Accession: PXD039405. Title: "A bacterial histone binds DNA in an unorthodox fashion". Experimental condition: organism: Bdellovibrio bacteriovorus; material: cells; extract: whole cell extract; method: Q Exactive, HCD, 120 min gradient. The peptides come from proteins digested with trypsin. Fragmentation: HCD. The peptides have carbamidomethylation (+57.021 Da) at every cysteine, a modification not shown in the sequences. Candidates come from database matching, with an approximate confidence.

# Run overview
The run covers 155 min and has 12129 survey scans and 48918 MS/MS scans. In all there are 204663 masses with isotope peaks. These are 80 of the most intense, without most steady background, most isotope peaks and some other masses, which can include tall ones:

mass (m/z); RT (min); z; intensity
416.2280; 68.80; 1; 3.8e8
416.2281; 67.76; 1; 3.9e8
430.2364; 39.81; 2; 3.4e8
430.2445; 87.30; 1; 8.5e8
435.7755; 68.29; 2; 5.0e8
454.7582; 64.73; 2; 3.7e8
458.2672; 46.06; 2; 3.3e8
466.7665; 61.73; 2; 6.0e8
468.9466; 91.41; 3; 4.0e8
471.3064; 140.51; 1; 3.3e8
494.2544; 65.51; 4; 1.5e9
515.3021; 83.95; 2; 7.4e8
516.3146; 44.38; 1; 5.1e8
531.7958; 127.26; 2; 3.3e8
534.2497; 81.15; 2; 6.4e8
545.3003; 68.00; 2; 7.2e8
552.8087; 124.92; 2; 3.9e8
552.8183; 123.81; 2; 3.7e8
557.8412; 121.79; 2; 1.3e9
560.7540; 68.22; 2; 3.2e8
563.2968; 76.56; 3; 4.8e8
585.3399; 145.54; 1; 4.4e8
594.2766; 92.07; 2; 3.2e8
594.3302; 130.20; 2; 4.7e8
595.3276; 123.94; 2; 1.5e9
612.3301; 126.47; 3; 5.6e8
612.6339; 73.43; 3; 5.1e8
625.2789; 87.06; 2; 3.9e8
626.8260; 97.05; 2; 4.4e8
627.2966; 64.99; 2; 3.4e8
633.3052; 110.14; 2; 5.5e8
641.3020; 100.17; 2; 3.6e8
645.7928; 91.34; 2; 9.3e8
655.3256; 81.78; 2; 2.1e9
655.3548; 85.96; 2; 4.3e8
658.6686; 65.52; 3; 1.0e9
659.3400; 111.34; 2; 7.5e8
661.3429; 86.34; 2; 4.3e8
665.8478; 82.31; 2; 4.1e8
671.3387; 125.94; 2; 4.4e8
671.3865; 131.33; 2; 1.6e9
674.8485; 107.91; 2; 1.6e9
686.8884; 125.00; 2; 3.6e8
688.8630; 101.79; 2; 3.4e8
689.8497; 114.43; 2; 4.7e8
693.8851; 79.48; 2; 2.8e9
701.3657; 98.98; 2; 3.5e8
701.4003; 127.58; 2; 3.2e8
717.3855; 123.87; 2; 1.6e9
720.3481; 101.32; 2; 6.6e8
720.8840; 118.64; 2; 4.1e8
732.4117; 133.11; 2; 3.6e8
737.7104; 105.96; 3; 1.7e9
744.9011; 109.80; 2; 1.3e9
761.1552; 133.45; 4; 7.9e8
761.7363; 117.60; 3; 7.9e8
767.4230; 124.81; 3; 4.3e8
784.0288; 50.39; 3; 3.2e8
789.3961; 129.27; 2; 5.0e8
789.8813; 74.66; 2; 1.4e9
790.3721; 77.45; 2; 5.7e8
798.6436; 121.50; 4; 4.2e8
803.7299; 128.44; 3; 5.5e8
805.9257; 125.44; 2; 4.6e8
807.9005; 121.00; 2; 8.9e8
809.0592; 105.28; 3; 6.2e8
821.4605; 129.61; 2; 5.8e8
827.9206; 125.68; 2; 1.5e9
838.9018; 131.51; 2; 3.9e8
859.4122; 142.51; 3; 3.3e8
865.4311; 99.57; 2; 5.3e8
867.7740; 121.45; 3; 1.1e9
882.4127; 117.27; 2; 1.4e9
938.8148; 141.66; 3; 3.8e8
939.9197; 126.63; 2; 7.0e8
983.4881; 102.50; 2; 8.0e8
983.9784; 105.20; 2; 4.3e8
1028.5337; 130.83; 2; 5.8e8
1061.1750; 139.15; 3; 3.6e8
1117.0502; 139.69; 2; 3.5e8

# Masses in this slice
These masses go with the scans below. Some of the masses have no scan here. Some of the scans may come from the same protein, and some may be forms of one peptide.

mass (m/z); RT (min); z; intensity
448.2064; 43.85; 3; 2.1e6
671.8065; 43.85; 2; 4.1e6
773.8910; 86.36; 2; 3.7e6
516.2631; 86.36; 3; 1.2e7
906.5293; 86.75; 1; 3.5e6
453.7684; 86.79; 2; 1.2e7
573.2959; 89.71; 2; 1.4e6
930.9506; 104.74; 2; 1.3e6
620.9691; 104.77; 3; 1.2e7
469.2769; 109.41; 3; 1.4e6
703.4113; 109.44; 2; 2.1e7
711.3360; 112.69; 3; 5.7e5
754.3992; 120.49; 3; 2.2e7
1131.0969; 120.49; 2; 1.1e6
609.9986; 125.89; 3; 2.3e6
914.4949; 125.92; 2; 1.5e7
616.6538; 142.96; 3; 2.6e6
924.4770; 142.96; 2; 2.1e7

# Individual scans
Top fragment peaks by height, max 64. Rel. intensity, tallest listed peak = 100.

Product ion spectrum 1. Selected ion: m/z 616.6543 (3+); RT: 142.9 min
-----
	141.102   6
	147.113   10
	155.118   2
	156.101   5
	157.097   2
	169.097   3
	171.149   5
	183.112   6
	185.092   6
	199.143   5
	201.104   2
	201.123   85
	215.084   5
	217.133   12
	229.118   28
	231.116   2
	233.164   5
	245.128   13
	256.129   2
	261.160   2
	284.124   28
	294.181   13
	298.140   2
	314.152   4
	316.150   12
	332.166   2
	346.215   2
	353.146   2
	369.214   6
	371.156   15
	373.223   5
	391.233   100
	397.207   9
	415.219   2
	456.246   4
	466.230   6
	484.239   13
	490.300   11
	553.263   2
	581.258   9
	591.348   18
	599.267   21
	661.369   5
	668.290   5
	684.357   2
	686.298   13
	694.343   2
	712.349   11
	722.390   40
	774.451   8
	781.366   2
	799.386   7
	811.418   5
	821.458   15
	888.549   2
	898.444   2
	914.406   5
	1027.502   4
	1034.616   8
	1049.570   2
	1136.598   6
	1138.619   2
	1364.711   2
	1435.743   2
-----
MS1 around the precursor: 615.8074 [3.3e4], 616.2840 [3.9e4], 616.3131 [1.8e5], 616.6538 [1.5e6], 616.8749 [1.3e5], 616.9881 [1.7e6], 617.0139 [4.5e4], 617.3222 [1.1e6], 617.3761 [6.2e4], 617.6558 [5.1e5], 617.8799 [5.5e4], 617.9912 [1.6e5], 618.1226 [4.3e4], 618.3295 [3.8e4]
Suggested sequence: DISPADLSDLVMTVPFK, probability 99%
Source protein: Succinylglutamic semialdehyde dehydrogenase (astD, Q6MRF6)
Peak identities:
PA-CO internal: 141.102
y1: 147.113
SP-CO internal: 157.097
PA internal: 169.097
SP internal: 185.092
a2: 201.123
PF-CO internal: 217.133
b2: 229.118
VM internal: 231.116
PF internal: 245.128
SPA internal: 256.129
PAD internal: 284.124
y2: 294.181
b3-H2O: 298.140
VMT-H2O internal: 314.152
b3: 316.150
VMT internal: 332.166
ISPA internal: 369.214
SPAD internal: 371.156
y3-H2O: 373.223
y3: 391.233
PADL internal: 397.207
SDLV internal: 415.219
a5: 456.246
b5-H2O: 466.230
b5: 484.239
y4: 490.300
b6-H2O: 581.258
y5: 591.348
b6: 599.267
a7: 684.357
b7-H2O: 694.343
b7: 712.349
y6: 722.390
b8-H2O: 781.366
b8: 799.386
y7: 821.458
b9: 914.406
b10: 1027.502
y9: 1049.570
y10: 1136.598
y12: 1364.711
y13: 1435.743

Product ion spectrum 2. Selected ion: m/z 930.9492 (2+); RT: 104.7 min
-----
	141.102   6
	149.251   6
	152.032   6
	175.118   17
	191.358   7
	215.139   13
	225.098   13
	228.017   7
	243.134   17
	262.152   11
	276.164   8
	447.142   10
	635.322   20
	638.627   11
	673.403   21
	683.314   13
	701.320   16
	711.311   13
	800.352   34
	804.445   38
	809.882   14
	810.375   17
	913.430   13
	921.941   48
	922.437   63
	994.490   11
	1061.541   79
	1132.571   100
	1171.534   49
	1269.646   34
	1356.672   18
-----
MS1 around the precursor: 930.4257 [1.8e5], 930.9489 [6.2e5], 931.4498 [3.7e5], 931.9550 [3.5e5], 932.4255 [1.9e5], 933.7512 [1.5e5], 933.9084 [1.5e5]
Suggested sequence: ELFDSHAEQMAQVISR, probability 99%
Source protein: Succinylglutamic semialdehyde dehydrogenase (astD, Q6MRF6)
Peak identities:
y1: 175.118
a2: 215.139
SH internal: 225.098
b2: 243.134
y2: 262.152
y11++: 635.322
y6: 673.403
b6-H2O: 711.311
b7: 800.352
y7: 804.445
y14++: 809.882
precursor-H2O++: 921.941
precursor-NH3++: 922.437
y9: 1061.541
y10: 1132.571
y11: 1269.646
y12: 1356.672

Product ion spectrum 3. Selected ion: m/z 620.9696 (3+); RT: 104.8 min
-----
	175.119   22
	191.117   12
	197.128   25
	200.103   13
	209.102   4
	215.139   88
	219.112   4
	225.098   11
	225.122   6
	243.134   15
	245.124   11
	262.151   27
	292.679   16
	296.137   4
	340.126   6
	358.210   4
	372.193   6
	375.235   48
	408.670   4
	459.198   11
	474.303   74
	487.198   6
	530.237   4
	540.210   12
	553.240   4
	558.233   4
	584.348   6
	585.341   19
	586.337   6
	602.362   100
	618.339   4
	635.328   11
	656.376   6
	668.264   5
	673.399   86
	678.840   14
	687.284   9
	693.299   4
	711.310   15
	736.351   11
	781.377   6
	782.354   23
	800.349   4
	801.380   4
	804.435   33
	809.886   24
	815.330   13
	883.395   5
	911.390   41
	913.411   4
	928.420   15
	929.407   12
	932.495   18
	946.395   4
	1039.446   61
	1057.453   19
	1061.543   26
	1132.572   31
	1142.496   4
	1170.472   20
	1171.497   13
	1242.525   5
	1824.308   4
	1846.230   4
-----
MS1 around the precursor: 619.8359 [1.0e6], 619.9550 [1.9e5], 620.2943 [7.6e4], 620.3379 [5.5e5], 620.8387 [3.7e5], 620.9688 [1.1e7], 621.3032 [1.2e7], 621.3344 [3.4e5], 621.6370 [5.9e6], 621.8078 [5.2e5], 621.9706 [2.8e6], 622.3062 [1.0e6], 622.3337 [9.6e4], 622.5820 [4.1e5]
Same neutral mass as scan 2, in a different charge state and at about the same time. The peaks in common include scan 2's y1, y2, y6, y7, y9, y10, y11++ and y14++.
Suggested sequence: ELFDSHAEQMAQVISR, probability 99%
Source protein: Succinylglutamic semialdehyde dehydrogenase (astD, Q6MRF6)
Peak identities:
y1: 175.119
AQ internal: 200.103
HA internal: 209.102
a2: 215.139
SH internal: 225.098
b2-H2O: 225.122
b2: 243.134
y2-NH3: 245.124
y2: 262.151
y5-H2O++: 292.679
SHA internal: 296.137
DSH internal: 340.126
y3-NH3: 358.210
b3-H2O: 372.193
y3: 375.235
y4: 474.303
y5-H2O: 584.348
y5-NH3: 585.341
y5: 602.362
y11++: 635.328
y6-NH3: 656.376
y6: 673.399
y12++: 678.840
b6-H2O: 711.310
y13++: 736.351
b7-H2O: 782.354
b7: 800.349
y14-NH3++: 801.380
y7: 804.435
y14++: 809.886
b8-H2O: 911.390
b8: 929.407
y8: 932.495
b9-H2O: 1039.446
b9: 1057.453
y9: 1061.543
y10: 1132.572
b11-NH3: 1242.525

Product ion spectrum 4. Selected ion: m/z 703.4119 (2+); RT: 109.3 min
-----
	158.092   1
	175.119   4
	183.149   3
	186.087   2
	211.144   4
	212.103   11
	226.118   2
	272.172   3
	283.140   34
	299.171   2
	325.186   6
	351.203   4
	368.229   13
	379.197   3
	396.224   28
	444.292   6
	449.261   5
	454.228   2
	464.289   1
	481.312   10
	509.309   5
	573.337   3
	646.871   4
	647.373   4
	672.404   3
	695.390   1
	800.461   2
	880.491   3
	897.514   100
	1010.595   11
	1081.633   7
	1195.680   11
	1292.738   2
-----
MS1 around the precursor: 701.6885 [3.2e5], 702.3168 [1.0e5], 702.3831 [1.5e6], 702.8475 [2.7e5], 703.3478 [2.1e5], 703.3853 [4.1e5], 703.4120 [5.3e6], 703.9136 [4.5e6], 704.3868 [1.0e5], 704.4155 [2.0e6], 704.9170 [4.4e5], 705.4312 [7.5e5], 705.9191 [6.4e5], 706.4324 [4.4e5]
Suggested sequence: IPNALPQVEGVIR, probability 99%
Source protein: Succinylglutamic semialdehyde dehydrogenase (astD, Q6MRF6)
Peak identities:
y1-NH3: 158.092
y1: 175.119
a2: 183.149
NA internal: 186.087
b2: 211.144
PN internal: 212.103
PQ internal: 226.118
PNA internal: 283.140
NAL internal: 299.171
b3: 325.186
a4: 368.229
b4-NH3: 379.197
b4: 396.224
y4: 444.292
y8++: 449.261
PQVE internal: 454.228
a5: 481.312
b5: 509.309
y5: 573.337
y12++: 646.871
y12++ iso1: 647.373
y6: 672.404
y7: 800.461
y8-NH3: 880.491
y8: 897.514
y9: 1010.595
y10: 1081.633
y11: 1195.680
y12: 1292.738

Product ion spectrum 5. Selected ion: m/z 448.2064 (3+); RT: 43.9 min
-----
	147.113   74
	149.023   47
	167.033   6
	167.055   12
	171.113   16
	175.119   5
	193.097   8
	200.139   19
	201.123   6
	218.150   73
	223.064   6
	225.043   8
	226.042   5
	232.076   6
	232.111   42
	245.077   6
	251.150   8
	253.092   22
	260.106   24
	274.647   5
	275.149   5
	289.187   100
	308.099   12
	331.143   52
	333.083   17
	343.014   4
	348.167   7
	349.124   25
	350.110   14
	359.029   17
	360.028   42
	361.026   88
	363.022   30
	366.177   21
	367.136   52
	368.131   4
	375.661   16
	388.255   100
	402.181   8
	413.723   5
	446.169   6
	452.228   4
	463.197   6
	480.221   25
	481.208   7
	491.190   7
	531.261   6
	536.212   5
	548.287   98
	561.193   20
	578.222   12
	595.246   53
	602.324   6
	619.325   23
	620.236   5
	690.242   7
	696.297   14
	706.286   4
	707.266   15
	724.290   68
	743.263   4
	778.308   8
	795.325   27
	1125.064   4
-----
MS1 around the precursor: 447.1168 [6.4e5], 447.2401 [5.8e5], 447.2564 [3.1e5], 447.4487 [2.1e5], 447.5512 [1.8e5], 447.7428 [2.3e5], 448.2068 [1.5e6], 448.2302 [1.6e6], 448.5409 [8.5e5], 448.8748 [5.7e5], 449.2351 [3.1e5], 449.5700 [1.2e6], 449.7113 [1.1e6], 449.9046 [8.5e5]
Suggested sequence: NDHIDEACVAAK, probability 99%
Source protein: Succinylglutamic semialdehyde dehydrogenase (astD, Q6MRF6)
Peak identities:
y1: 147.113
VA internal: 171.113
y2-H2O: 200.139
y2-NH3: 201.123
y2: 218.150
AC internal: 232.076
CV-CO internal: 232.111
DE internal: 245.077
HI internal: 251.150
DH internal: 253.092
CV internal: 260.106
y5++: 274.647
y3: 289.187
ACV internal: 331.143
b3-H2O: 349.124
b3-NH3: 350.110
y7-NH3++: 366.177
b3: 367.136
y4: 388.255
ACVA internal: 402.181
a4: 452.228
b4-NH3: 463.197
b4: 480.221
y5-NH3: 531.261
y5: 548.287
b5-NH3: 578.222
b5: 595.246
y6: 619.325
a6: 696.297
b6-H2O: 706.286
b6-NH3: 707.266
b6: 724.290
b7-NH3: 778.308
b7: 795.325

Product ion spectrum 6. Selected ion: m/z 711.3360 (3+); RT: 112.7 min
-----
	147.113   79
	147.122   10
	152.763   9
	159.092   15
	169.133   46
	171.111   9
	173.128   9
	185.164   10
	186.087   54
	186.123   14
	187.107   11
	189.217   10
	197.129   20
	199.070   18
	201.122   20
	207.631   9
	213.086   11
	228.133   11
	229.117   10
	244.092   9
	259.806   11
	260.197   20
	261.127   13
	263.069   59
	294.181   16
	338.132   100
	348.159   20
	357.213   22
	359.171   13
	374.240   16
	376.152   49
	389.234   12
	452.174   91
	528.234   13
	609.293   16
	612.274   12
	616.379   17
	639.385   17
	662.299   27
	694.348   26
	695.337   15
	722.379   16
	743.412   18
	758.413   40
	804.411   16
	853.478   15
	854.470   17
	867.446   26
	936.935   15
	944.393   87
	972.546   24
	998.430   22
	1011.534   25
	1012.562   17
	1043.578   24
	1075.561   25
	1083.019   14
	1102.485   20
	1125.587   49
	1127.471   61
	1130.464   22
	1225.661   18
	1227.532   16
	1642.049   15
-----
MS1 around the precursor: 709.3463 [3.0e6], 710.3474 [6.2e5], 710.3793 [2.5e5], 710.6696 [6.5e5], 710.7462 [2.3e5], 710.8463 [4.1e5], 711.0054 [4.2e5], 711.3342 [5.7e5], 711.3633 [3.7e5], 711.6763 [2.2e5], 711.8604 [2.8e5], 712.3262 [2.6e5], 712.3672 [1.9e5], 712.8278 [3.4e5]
Suggested sequence: unknown

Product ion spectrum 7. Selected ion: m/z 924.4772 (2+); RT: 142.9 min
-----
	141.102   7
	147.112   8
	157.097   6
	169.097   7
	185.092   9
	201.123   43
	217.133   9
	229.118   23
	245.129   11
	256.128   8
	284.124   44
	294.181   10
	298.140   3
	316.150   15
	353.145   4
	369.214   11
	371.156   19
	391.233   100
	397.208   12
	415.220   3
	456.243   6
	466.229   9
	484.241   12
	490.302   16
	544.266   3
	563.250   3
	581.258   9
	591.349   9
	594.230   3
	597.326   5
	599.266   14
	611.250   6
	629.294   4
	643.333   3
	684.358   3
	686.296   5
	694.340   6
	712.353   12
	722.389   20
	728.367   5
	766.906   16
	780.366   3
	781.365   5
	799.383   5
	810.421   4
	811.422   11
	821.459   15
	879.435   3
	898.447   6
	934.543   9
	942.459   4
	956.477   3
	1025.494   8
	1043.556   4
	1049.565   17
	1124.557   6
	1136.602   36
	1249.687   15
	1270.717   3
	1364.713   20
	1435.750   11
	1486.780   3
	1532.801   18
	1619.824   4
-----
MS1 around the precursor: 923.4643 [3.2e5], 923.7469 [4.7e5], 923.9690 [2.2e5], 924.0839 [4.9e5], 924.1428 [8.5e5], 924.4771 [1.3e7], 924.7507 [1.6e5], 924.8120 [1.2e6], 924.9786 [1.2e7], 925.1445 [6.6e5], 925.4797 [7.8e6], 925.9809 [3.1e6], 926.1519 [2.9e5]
The same neutral mass as scan 1, at another charge and at about the same time. Shared peaks include that scan's y4, y5, y6, y7, y9, y10, y12 and y13.
Suggested sequence: DISPADLSDLVMTVPFK, probability 99%
Source protein: Succinylglutamic semialdehyde dehydrogenase (astD, Q6MRF6)
Peak identities:
PA-CO internal: 141.102
y1: 147.112
SP-CO internal: 157.097
PA internal: 169.097
SP internal: 185.092
a2: 201.123
PF-CO internal: 217.133
b2: 229.118
PF internal: 245.129
SPA internal: 256.128
PAD internal: 284.124
y2: 294.181
b3-H2O: 298.140
b3: 316.150
ISPA internal: 369.214
SPAD internal: 371.156
y3: 391.233
PADL internal: 397.208
SDLV internal: 415.220
a5: 456.243
b5-H2O: 466.229
b5: 484.241
y4: 490.302
b6-H2O: 581.258
y5: 591.349
b6: 599.266
a7: 684.358
b7-H2O: 694.340
b7: 712.353
y6: 722.389
y14++: 766.906
b8-H2O: 781.365
b8: 799.383
y15++: 810.421
y7: 821.459
y8: 934.543
y9: 1049.565
y10: 1136.602
y11: 1249.687
y12: 1364.713
y13: 1435.750
y14: 1532.801
y15: 1619.824

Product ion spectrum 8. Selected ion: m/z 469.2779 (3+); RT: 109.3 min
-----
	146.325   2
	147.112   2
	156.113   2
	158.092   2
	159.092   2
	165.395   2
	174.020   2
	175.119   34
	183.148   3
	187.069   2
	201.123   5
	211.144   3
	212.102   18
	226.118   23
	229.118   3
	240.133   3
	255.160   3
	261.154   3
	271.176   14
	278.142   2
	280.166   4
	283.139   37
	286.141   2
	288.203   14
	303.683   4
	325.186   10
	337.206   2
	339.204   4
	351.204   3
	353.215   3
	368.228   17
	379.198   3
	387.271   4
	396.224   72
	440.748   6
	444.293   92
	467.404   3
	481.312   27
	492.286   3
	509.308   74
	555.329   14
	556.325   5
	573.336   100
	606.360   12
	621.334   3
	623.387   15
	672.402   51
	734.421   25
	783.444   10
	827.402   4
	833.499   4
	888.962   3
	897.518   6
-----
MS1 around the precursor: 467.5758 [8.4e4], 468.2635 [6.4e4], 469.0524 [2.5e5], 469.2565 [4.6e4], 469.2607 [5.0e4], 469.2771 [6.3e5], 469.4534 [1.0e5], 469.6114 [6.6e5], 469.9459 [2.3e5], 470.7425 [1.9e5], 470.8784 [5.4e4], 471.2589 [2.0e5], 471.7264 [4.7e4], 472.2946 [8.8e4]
Same neutral mass as scan 4, at another charge and at about the same time. Shared peaks include scan 4's b3, b4, b5, y1, y4, y5, y6 and y8.
Suggested sequence: IPNALPQVEGVIR, probability 98%
Source protein: Succinylglutamic semialdehyde dehydrogenase (astD, Q6MRF6)
Peak identities:
y1-NH3: 158.092
y1: 175.119
a2: 183.148
EG internal: 187.069
VE-CO internal: 201.123
b2: 211.144
PN internal: 212.102
PQ internal: 226.118
VE internal: 229.118
y2-NH3: 271.176
PNA internal: 283.139
VEG internal: 286.141
y2: 288.203
b3: 325.186
LPQ internal: 339.204
a4: 368.228
b4-NH3: 379.198
y3: 387.271
b4: 396.224
y8-NH3++: 440.748
y4: 444.293
a5: 481.312
b5-NH3: 492.286
b5: 509.308
y5-H2O: 555.329
y5: 573.336
b6: 606.360
PNALPQ internal: 621.334
y6: 672.402
b7: 734.421
y8: 897.518

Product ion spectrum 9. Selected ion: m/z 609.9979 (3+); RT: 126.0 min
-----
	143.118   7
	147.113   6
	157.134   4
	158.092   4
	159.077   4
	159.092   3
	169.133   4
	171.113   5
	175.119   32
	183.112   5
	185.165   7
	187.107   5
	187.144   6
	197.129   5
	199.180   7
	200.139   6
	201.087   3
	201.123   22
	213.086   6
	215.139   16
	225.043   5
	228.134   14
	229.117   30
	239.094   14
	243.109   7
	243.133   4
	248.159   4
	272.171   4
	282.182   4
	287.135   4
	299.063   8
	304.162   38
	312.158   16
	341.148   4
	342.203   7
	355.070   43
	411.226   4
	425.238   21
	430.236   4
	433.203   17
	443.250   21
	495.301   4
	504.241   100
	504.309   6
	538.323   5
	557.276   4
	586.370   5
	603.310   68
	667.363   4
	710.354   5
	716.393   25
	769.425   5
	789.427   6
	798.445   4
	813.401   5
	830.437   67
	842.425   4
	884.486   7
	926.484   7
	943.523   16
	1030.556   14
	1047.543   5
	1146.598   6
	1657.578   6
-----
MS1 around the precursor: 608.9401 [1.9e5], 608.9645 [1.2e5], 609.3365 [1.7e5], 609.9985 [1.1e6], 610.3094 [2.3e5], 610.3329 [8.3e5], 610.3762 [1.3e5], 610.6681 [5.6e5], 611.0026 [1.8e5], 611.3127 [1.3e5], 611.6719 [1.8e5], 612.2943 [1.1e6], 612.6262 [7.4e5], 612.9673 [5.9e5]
Suggested sequence: IDITLNQSLNLVAEER, probability 99%
Source protein: Succinylglutamic semialdehyde dehydrogenase (astD, Q6MRF6)
Peak identities:
VA-CO internal: 143.118
y1-NH3: 158.092
VA internal: 171.113
y1: 175.119
IT-CO internal: 187.144
IT-H2O internal: 197.129
LN-CO internal: 200.139
AE internal: 201.087
a2: 201.123
IT internal: 215.139
LN internal: 228.134
b2: 229.117
NQ internal: 243.109
y2-NH3: 287.135
y2: 304.162
b3: 342.203
b4-H2O: 425.238
y3: 433.203
b4: 443.250
y4: 504.241
b5-H2O: 538.323
y5: 603.310
y6: 716.393
b7: 798.445
y7-NH3: 813.401
y7: 830.437
y8-NH3: 926.484
y8: 943.523
y9: 1030.556

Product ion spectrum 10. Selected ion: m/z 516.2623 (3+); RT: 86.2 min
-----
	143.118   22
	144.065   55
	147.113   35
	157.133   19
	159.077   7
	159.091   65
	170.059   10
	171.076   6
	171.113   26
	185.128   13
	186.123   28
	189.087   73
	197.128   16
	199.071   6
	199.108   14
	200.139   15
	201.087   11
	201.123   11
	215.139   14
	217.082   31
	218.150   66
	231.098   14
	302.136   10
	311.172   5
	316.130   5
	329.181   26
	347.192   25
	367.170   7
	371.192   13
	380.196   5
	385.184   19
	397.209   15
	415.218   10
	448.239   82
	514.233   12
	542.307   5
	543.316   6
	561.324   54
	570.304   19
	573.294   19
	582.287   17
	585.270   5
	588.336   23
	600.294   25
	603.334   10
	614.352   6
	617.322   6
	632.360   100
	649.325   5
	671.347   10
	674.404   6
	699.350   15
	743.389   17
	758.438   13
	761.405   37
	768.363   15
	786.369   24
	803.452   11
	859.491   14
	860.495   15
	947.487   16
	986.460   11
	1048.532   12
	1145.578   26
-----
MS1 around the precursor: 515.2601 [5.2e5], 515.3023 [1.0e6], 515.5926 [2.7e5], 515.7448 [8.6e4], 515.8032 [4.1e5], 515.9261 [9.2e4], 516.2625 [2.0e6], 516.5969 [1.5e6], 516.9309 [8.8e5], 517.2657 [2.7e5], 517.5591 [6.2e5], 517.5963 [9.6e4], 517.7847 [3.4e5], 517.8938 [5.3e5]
Suggested sequence: DTGKPTWEALTEAK, probability 99%
Source protein: Succinylglutamic semialdehyde dehydrogenase (astD, Q6MRF6)
Peak identities:
y1: 147.113
AL-CO internal: 157.133
TG internal: 159.077
immonium W: 159.091
PT-CO internal: 171.113
AL internal: 185.128
GK internal: 186.123
a2: 189.087
LT-H2O internal: 197.128
b2-H2O: 199.071
PT internal: 199.108
y2-H2O: 200.139
EA internal: 201.087
y2-NH3: 201.123
LT internal: 215.139
b2: 217.082
y2: 218.150
TE internal: 231.098
TEA internal: 302.136
WE internal: 316.130
y3-H2O: 329.181
y3: 347.192
PTW internal: 385.184
EALT internal: 415.218
y4: 448.239
y5-H2O: 543.316
y5: 561.324
y10++: 573.294
b6-H2O: 582.287
PTWEA internal: 585.270
b6: 600.294
y6-H2O: 614.352
y6: 632.360
y7-H2O: 743.389
y7: 761.405
b7-H2O: 768.363
b7: 786.369
y8: 947.487
b9: 986.460
y9: 1048.532
y10: 1145.578

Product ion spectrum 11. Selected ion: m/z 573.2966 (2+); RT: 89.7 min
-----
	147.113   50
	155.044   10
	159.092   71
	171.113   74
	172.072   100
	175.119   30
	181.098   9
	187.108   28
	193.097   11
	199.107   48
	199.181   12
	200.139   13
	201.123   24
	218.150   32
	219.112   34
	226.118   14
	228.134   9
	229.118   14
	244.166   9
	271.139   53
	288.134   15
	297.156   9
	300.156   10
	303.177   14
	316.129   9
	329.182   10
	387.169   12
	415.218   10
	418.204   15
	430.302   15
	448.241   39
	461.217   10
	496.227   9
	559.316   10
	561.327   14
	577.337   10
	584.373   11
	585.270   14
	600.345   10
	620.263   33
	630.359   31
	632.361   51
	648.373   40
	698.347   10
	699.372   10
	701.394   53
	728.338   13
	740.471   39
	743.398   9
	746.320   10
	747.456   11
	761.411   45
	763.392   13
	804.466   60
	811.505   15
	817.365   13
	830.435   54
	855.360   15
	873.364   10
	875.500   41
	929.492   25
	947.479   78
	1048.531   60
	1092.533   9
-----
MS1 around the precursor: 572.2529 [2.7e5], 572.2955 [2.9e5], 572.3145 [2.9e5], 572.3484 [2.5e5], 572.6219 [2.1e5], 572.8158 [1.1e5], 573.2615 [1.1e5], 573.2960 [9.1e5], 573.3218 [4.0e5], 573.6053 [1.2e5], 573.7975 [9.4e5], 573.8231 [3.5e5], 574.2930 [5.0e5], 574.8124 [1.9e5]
Relative to scan 10, this peptide measures about 401.19 Da lighter. Recurring here: that scan's y1, y2, y4, y5, y6, y7, y8 and y9. Moved by the same mass: that scan's b6 to 199.107 (b2 here), b9 to 585.270 (b5 here).
Suggested sequence: PTWEALTEAK, probability 99%
Source protein: Succinylglutamic semialdehyde dehydrogenase (astD, Q6MRF6)
Peak identities:
y1: 147.113
immonium W: 159.092
a2: 171.113
b2-H2O: 181.098
b2: 199.107
y2-H2O: 200.139
y2-NH3: 201.123
y2: 218.150
y3-H2O: 329.182
WEA internal: 387.169
EALT internal: 415.218
y4: 448.241
b4-H2O: 496.227
y5: 561.327
b5: 585.270
y6: 632.361
b6: 698.347
y7-H2O: 743.398
y7: 761.411
y8: 947.479
y9: 1048.531

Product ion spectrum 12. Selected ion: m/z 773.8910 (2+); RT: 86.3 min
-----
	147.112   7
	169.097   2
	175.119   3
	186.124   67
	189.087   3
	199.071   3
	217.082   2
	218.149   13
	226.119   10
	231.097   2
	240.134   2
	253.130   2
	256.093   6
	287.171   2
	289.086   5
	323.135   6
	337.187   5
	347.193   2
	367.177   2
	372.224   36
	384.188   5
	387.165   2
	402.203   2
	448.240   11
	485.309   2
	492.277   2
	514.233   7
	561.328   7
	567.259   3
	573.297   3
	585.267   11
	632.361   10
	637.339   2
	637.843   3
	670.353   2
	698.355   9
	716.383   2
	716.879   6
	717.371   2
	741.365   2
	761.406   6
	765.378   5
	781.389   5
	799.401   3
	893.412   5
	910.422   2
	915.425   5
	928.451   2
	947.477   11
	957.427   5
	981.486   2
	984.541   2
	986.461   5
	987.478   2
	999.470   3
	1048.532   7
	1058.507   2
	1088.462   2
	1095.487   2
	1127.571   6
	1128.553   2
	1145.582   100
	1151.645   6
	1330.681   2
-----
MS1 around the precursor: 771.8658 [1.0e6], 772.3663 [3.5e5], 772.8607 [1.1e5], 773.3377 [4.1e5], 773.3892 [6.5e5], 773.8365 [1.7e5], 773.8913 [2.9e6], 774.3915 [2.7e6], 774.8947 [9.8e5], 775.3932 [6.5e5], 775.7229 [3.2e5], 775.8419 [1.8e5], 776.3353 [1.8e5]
The same neutral mass as scan 10, in a different charge state and at about the same time. Shared peaks include scan 10's y4, y5, y6, y7, y8, y9, y10 and y10++.
Suggested sequence: DTGKPTWEALTEAK, probability 99%
Source protein: Succinylglutamic semialdehyde dehydrogenase (astD, Q6MRF6)
Peak identities:
y1: 147.112
GK internal: 186.124
a2: 189.087
b2-H2O: 199.071
b2: 217.082
y2: 218.149
TE internal: 231.097
b3-H2O: 256.093
TGK internal: 287.171
y3: 347.193
b4-H2O: 384.188
WEA internal: 387.165
b4: 402.203
y4: 448.240
PTWE internal: 514.233
y5: 561.328
y10++: 573.297
PTWEA internal: 585.267
y6: 632.361
y11++: 637.339
y11++ iso1: 637.843
PTWEAL internal: 698.355
y13++: 716.383
y7: 761.406
precursor-NH3++: 765.378
b8: 915.425
y8: 947.477
b9: 986.461
y9: 1048.532
y10-H2O: 1127.571
y10-NH3: 1128.553
y10: 1145.582
y12: 1330.681

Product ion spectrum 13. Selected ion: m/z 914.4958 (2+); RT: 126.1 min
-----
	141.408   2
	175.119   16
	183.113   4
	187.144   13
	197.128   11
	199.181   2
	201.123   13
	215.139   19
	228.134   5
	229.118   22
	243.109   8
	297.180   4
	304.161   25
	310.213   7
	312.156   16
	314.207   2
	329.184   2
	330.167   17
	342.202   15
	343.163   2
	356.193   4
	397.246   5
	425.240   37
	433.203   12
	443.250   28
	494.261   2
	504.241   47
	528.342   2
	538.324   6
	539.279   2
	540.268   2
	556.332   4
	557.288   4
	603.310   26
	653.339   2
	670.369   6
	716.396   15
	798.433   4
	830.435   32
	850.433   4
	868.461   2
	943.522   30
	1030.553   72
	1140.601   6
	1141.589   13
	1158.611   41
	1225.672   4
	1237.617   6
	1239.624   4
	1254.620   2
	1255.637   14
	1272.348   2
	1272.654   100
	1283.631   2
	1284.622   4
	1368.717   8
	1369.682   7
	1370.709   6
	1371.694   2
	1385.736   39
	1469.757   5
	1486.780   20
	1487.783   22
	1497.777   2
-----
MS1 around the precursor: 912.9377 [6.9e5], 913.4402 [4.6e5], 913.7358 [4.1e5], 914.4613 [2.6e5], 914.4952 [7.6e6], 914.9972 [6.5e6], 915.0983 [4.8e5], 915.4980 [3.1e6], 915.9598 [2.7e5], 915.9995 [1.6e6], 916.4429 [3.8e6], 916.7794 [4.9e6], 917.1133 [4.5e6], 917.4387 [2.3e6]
The same neutral mass as scan 9, in a different charge state and at about the same time. The peaks in common include that scan's y2, y3, y4, y5, y6, y7, y8 and y9.
Suggested sequence: IDITLNQSLNLVAEER, probability 99%
Source protein: Succinylglutamic semialdehyde dehydrogenase (astD, Q6MRF6)
Peak identities:
y1: 175.119
IT-CO internal: 187.144
IT-H2O internal: 197.128
a2: 201.123
IT internal: 215.139
LN internal: 228.134
b2: 229.118
NQ internal: 243.109
y2: 304.161
DIT-H2O internal: 312.156
a3: 314.207
TLN internal: 329.184
DIT internal: 330.167
b3: 342.202
LNQ internal: 356.193
b4-H2O: 425.240
y3: 433.203
b4: 443.250
y4: 504.241
a5: 528.342
b5-H2O: 538.324
b5: 556.332
y5: 603.310
y6: 716.396
b7: 798.433
y7: 830.435
y8: 943.522
y9: 1030.553
y10-H2O: 1140.601
y10-NH3: 1141.589
y10: 1158.611
b11: 1225.672
y11-NH3: 1255.637
y11: 1272.654
y12-NH3: 1368.717
y12: 1385.736
y13-NH3: 1469.757
y13: 1486.780
y13 iso1: 1487.783

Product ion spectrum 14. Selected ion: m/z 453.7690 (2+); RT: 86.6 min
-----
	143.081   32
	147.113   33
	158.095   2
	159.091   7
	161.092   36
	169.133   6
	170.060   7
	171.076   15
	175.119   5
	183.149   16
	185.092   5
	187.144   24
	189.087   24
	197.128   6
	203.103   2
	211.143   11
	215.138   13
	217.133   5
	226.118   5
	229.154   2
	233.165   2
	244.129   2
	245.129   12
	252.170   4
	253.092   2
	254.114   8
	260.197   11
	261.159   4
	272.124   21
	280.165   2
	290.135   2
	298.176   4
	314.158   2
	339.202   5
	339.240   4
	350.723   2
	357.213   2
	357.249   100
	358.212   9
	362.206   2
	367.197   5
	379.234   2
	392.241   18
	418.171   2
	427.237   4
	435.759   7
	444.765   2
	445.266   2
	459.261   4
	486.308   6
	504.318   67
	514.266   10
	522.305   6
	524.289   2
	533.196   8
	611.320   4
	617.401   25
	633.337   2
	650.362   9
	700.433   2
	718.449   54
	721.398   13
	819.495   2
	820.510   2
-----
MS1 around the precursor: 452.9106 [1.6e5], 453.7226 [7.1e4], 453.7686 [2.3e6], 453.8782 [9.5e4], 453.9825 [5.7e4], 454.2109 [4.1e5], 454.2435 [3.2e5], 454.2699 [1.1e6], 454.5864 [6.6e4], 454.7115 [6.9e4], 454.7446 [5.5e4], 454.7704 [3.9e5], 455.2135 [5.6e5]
Suggested sequence: STTIFPIK, probability 99%
Source protein: Succinylglutamic semialdehyde dehydrogenase (astD, Q6MRF6)
Peak identities:
y1: 147.113
a2: 161.092
b2-H2O: 171.076
PI-CO internal: 183.149
TT-H2O internal: 185.092
TI-CO internal: 187.144
b2: 189.087
TI-H2O internal: 197.128
TT internal: 203.103
PI internal: 211.143
TI internal: 215.138
FP-CO internal: 217.133
IF-CO internal: 233.165
FP internal: 245.129
y2: 260.197
IF internal: 261.159
b3-H2O: 272.124
b3: 290.135
y3-H2O: 339.240
y6-H2O++: 350.723
y3: 357.249
IFP internal: 358.212
TIF internal: 362.206
precursor-H2O++: 444.765
TIFP internal: 459.261
y4-H2O: 486.308
y4: 504.318
y5: 617.401
y6-H2O: 700.433
y6: 718.449
y7: 819.495

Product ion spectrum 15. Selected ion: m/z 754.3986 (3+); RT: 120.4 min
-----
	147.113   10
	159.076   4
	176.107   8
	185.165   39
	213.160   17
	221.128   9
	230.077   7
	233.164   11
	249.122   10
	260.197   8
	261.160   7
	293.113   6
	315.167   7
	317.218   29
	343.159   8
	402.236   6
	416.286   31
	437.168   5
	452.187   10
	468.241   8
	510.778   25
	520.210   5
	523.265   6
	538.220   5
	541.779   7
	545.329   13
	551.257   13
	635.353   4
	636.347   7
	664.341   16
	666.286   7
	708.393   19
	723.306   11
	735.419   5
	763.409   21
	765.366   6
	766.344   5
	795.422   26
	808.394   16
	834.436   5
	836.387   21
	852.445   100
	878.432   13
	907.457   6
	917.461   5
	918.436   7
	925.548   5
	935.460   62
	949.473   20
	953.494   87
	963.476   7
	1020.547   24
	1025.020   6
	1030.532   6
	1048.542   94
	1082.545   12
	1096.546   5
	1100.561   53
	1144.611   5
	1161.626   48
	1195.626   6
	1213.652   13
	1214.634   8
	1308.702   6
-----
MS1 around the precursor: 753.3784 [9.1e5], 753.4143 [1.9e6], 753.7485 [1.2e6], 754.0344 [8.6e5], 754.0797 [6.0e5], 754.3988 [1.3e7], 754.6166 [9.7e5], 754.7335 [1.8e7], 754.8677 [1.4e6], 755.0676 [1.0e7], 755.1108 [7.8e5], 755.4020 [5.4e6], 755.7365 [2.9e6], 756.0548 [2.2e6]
Suggested sequence: LVANEHVDGILFTGSYEVGLK, probability 99%
Source protein: Succinylglutamic semialdehyde dehydrogenase (astD, Q6MRF6)
Peak identities:
y1: 147.113
TG internal: 159.076
a2: 185.165
b2: 213.160
FT-CO internal: 221.128
LF-CO internal: 233.164
FT internal: 249.122
y2: 260.197
LF internal: 261.160
YE internal: 293.113
y3: 317.218
y4: 416.286
GSYE internal: 437.168
ANEH internal: 452.187
y10-H2O++: 541.779
y5: 545.329
a6: 636.347
b6: 664.341
y6: 708.393
a7: 735.419
b7: 763.409
y7: 795.422
y8-H2O: 834.436
y8: 852.445
b8: 878.432
a9: 907.457
b9-NH3: 918.436
b9: 935.460
y9: 953.494
a10: 1020.547
y19++: 1025.020
b10-H2O: 1030.532
b10: 1048.542
y10-H2O: 1082.545
y10: 1100.561
b11: 1161.626
y11-H2O: 1195.626
y11: 1213.652
b12: 1308.702

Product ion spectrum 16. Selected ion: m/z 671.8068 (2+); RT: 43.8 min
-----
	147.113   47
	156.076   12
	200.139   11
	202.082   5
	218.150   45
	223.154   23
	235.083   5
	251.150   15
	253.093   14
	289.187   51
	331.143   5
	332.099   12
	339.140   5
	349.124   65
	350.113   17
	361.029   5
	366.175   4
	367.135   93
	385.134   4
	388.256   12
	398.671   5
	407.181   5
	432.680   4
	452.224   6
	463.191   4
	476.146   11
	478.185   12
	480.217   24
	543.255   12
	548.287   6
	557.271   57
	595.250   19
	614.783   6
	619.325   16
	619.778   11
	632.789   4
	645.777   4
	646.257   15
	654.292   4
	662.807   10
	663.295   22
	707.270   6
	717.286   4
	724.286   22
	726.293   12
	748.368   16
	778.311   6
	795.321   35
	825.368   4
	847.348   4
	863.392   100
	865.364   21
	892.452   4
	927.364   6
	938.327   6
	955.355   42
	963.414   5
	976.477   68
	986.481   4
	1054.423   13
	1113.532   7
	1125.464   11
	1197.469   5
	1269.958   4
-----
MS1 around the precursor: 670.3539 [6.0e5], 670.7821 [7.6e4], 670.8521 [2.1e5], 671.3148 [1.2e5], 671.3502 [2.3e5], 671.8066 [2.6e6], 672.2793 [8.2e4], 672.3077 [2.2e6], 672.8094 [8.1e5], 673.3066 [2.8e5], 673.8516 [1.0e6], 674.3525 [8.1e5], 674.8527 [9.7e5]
The same neutral mass as scan 5, at another charge and at about the same time. The peaks in common include that scan's b6, b7, y1, y2, y3, y4, y5 and y6.
Suggested sequence: NDHIDEACVAAK, probability 99%
Source protein: Succinylglutamic semialdehyde dehydrogenase (astD, Q6MRF6)
Peak identities:
y1: 147.113
y2-H2O: 200.139
a2: 202.082
y2: 218.150
HI-CO internal: 223.154
HI internal: 251.150
DH internal: 253.093
y3: 289.187
ACV internal: 331.143
a3: 339.140
b3-H2O: 349.124
b3-NH3: 350.113
y7-NH3++: 366.175
b3: 367.135
y4: 388.256
a4: 452.224
b4-NH3: 463.191
DEAC internal: 476.146
b8++: 478.185
b4: 480.217
y5: 548.287
y10++: 557.271
b5: 595.250
y11++: 614.783
y6: 619.325
precursor-H2O++: 662.807
precursor-NH3++: 663.295
b6-NH3: 707.270
b6: 724.286
y7: 748.368
b7-NH3: 778.311
b7: 795.321
y8: 863.392
a8: 927.364
b8-NH3: 938.327
b8: 955.355
y9: 976.477
b9: 1054.423
y10: 1113.532
b10: 1125.464

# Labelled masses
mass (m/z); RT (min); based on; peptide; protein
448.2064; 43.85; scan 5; NDHIDEACVAAK; astD
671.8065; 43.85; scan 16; NDHIDEACVAAK; astD
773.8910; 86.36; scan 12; DTGKPTWEALTEAK; astD
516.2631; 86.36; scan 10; DTGKPTWEALTEAK; astD
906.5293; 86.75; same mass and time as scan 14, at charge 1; STTIFPIK; astD
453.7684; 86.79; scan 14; STTIFPIK; astD
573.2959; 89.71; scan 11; PTWEALTEAK; astD
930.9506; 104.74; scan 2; ELFDSHAEQMAQVISR; astD
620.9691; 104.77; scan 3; ELFDSHAEQMAQVISR; astD
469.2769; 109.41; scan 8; IPNALPQVEGVIR; astD
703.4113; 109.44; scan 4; IPNALPQVEGVIR; astD
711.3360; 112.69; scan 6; unknown; -
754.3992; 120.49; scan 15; LVANEHVDGILFTGSYEVGLK; astD
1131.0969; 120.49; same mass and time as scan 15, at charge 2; LVANEHVDGILFTGSYEVGLK; astD
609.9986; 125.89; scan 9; IDITLNQSLNLVAEER; astD
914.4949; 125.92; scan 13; IDITLNQSLNLVAEER; astD
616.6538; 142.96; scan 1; DISPADLSDLVMTVPFK; astD
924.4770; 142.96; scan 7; DISPADLSDLVMTVPFK; astD

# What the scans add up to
- Scans 1, 2, 3, 4, 5, 7, 8, 9, 10, 11, 12, 13, 14, 15 and 16: 9 peptides of Succinylglutamic semialdehyde dehydrogenase (astD, Q6MRF6). These scans cover residues 2-9, 31-59, 82-111, 117-145 and 221-241 of its 505 residues.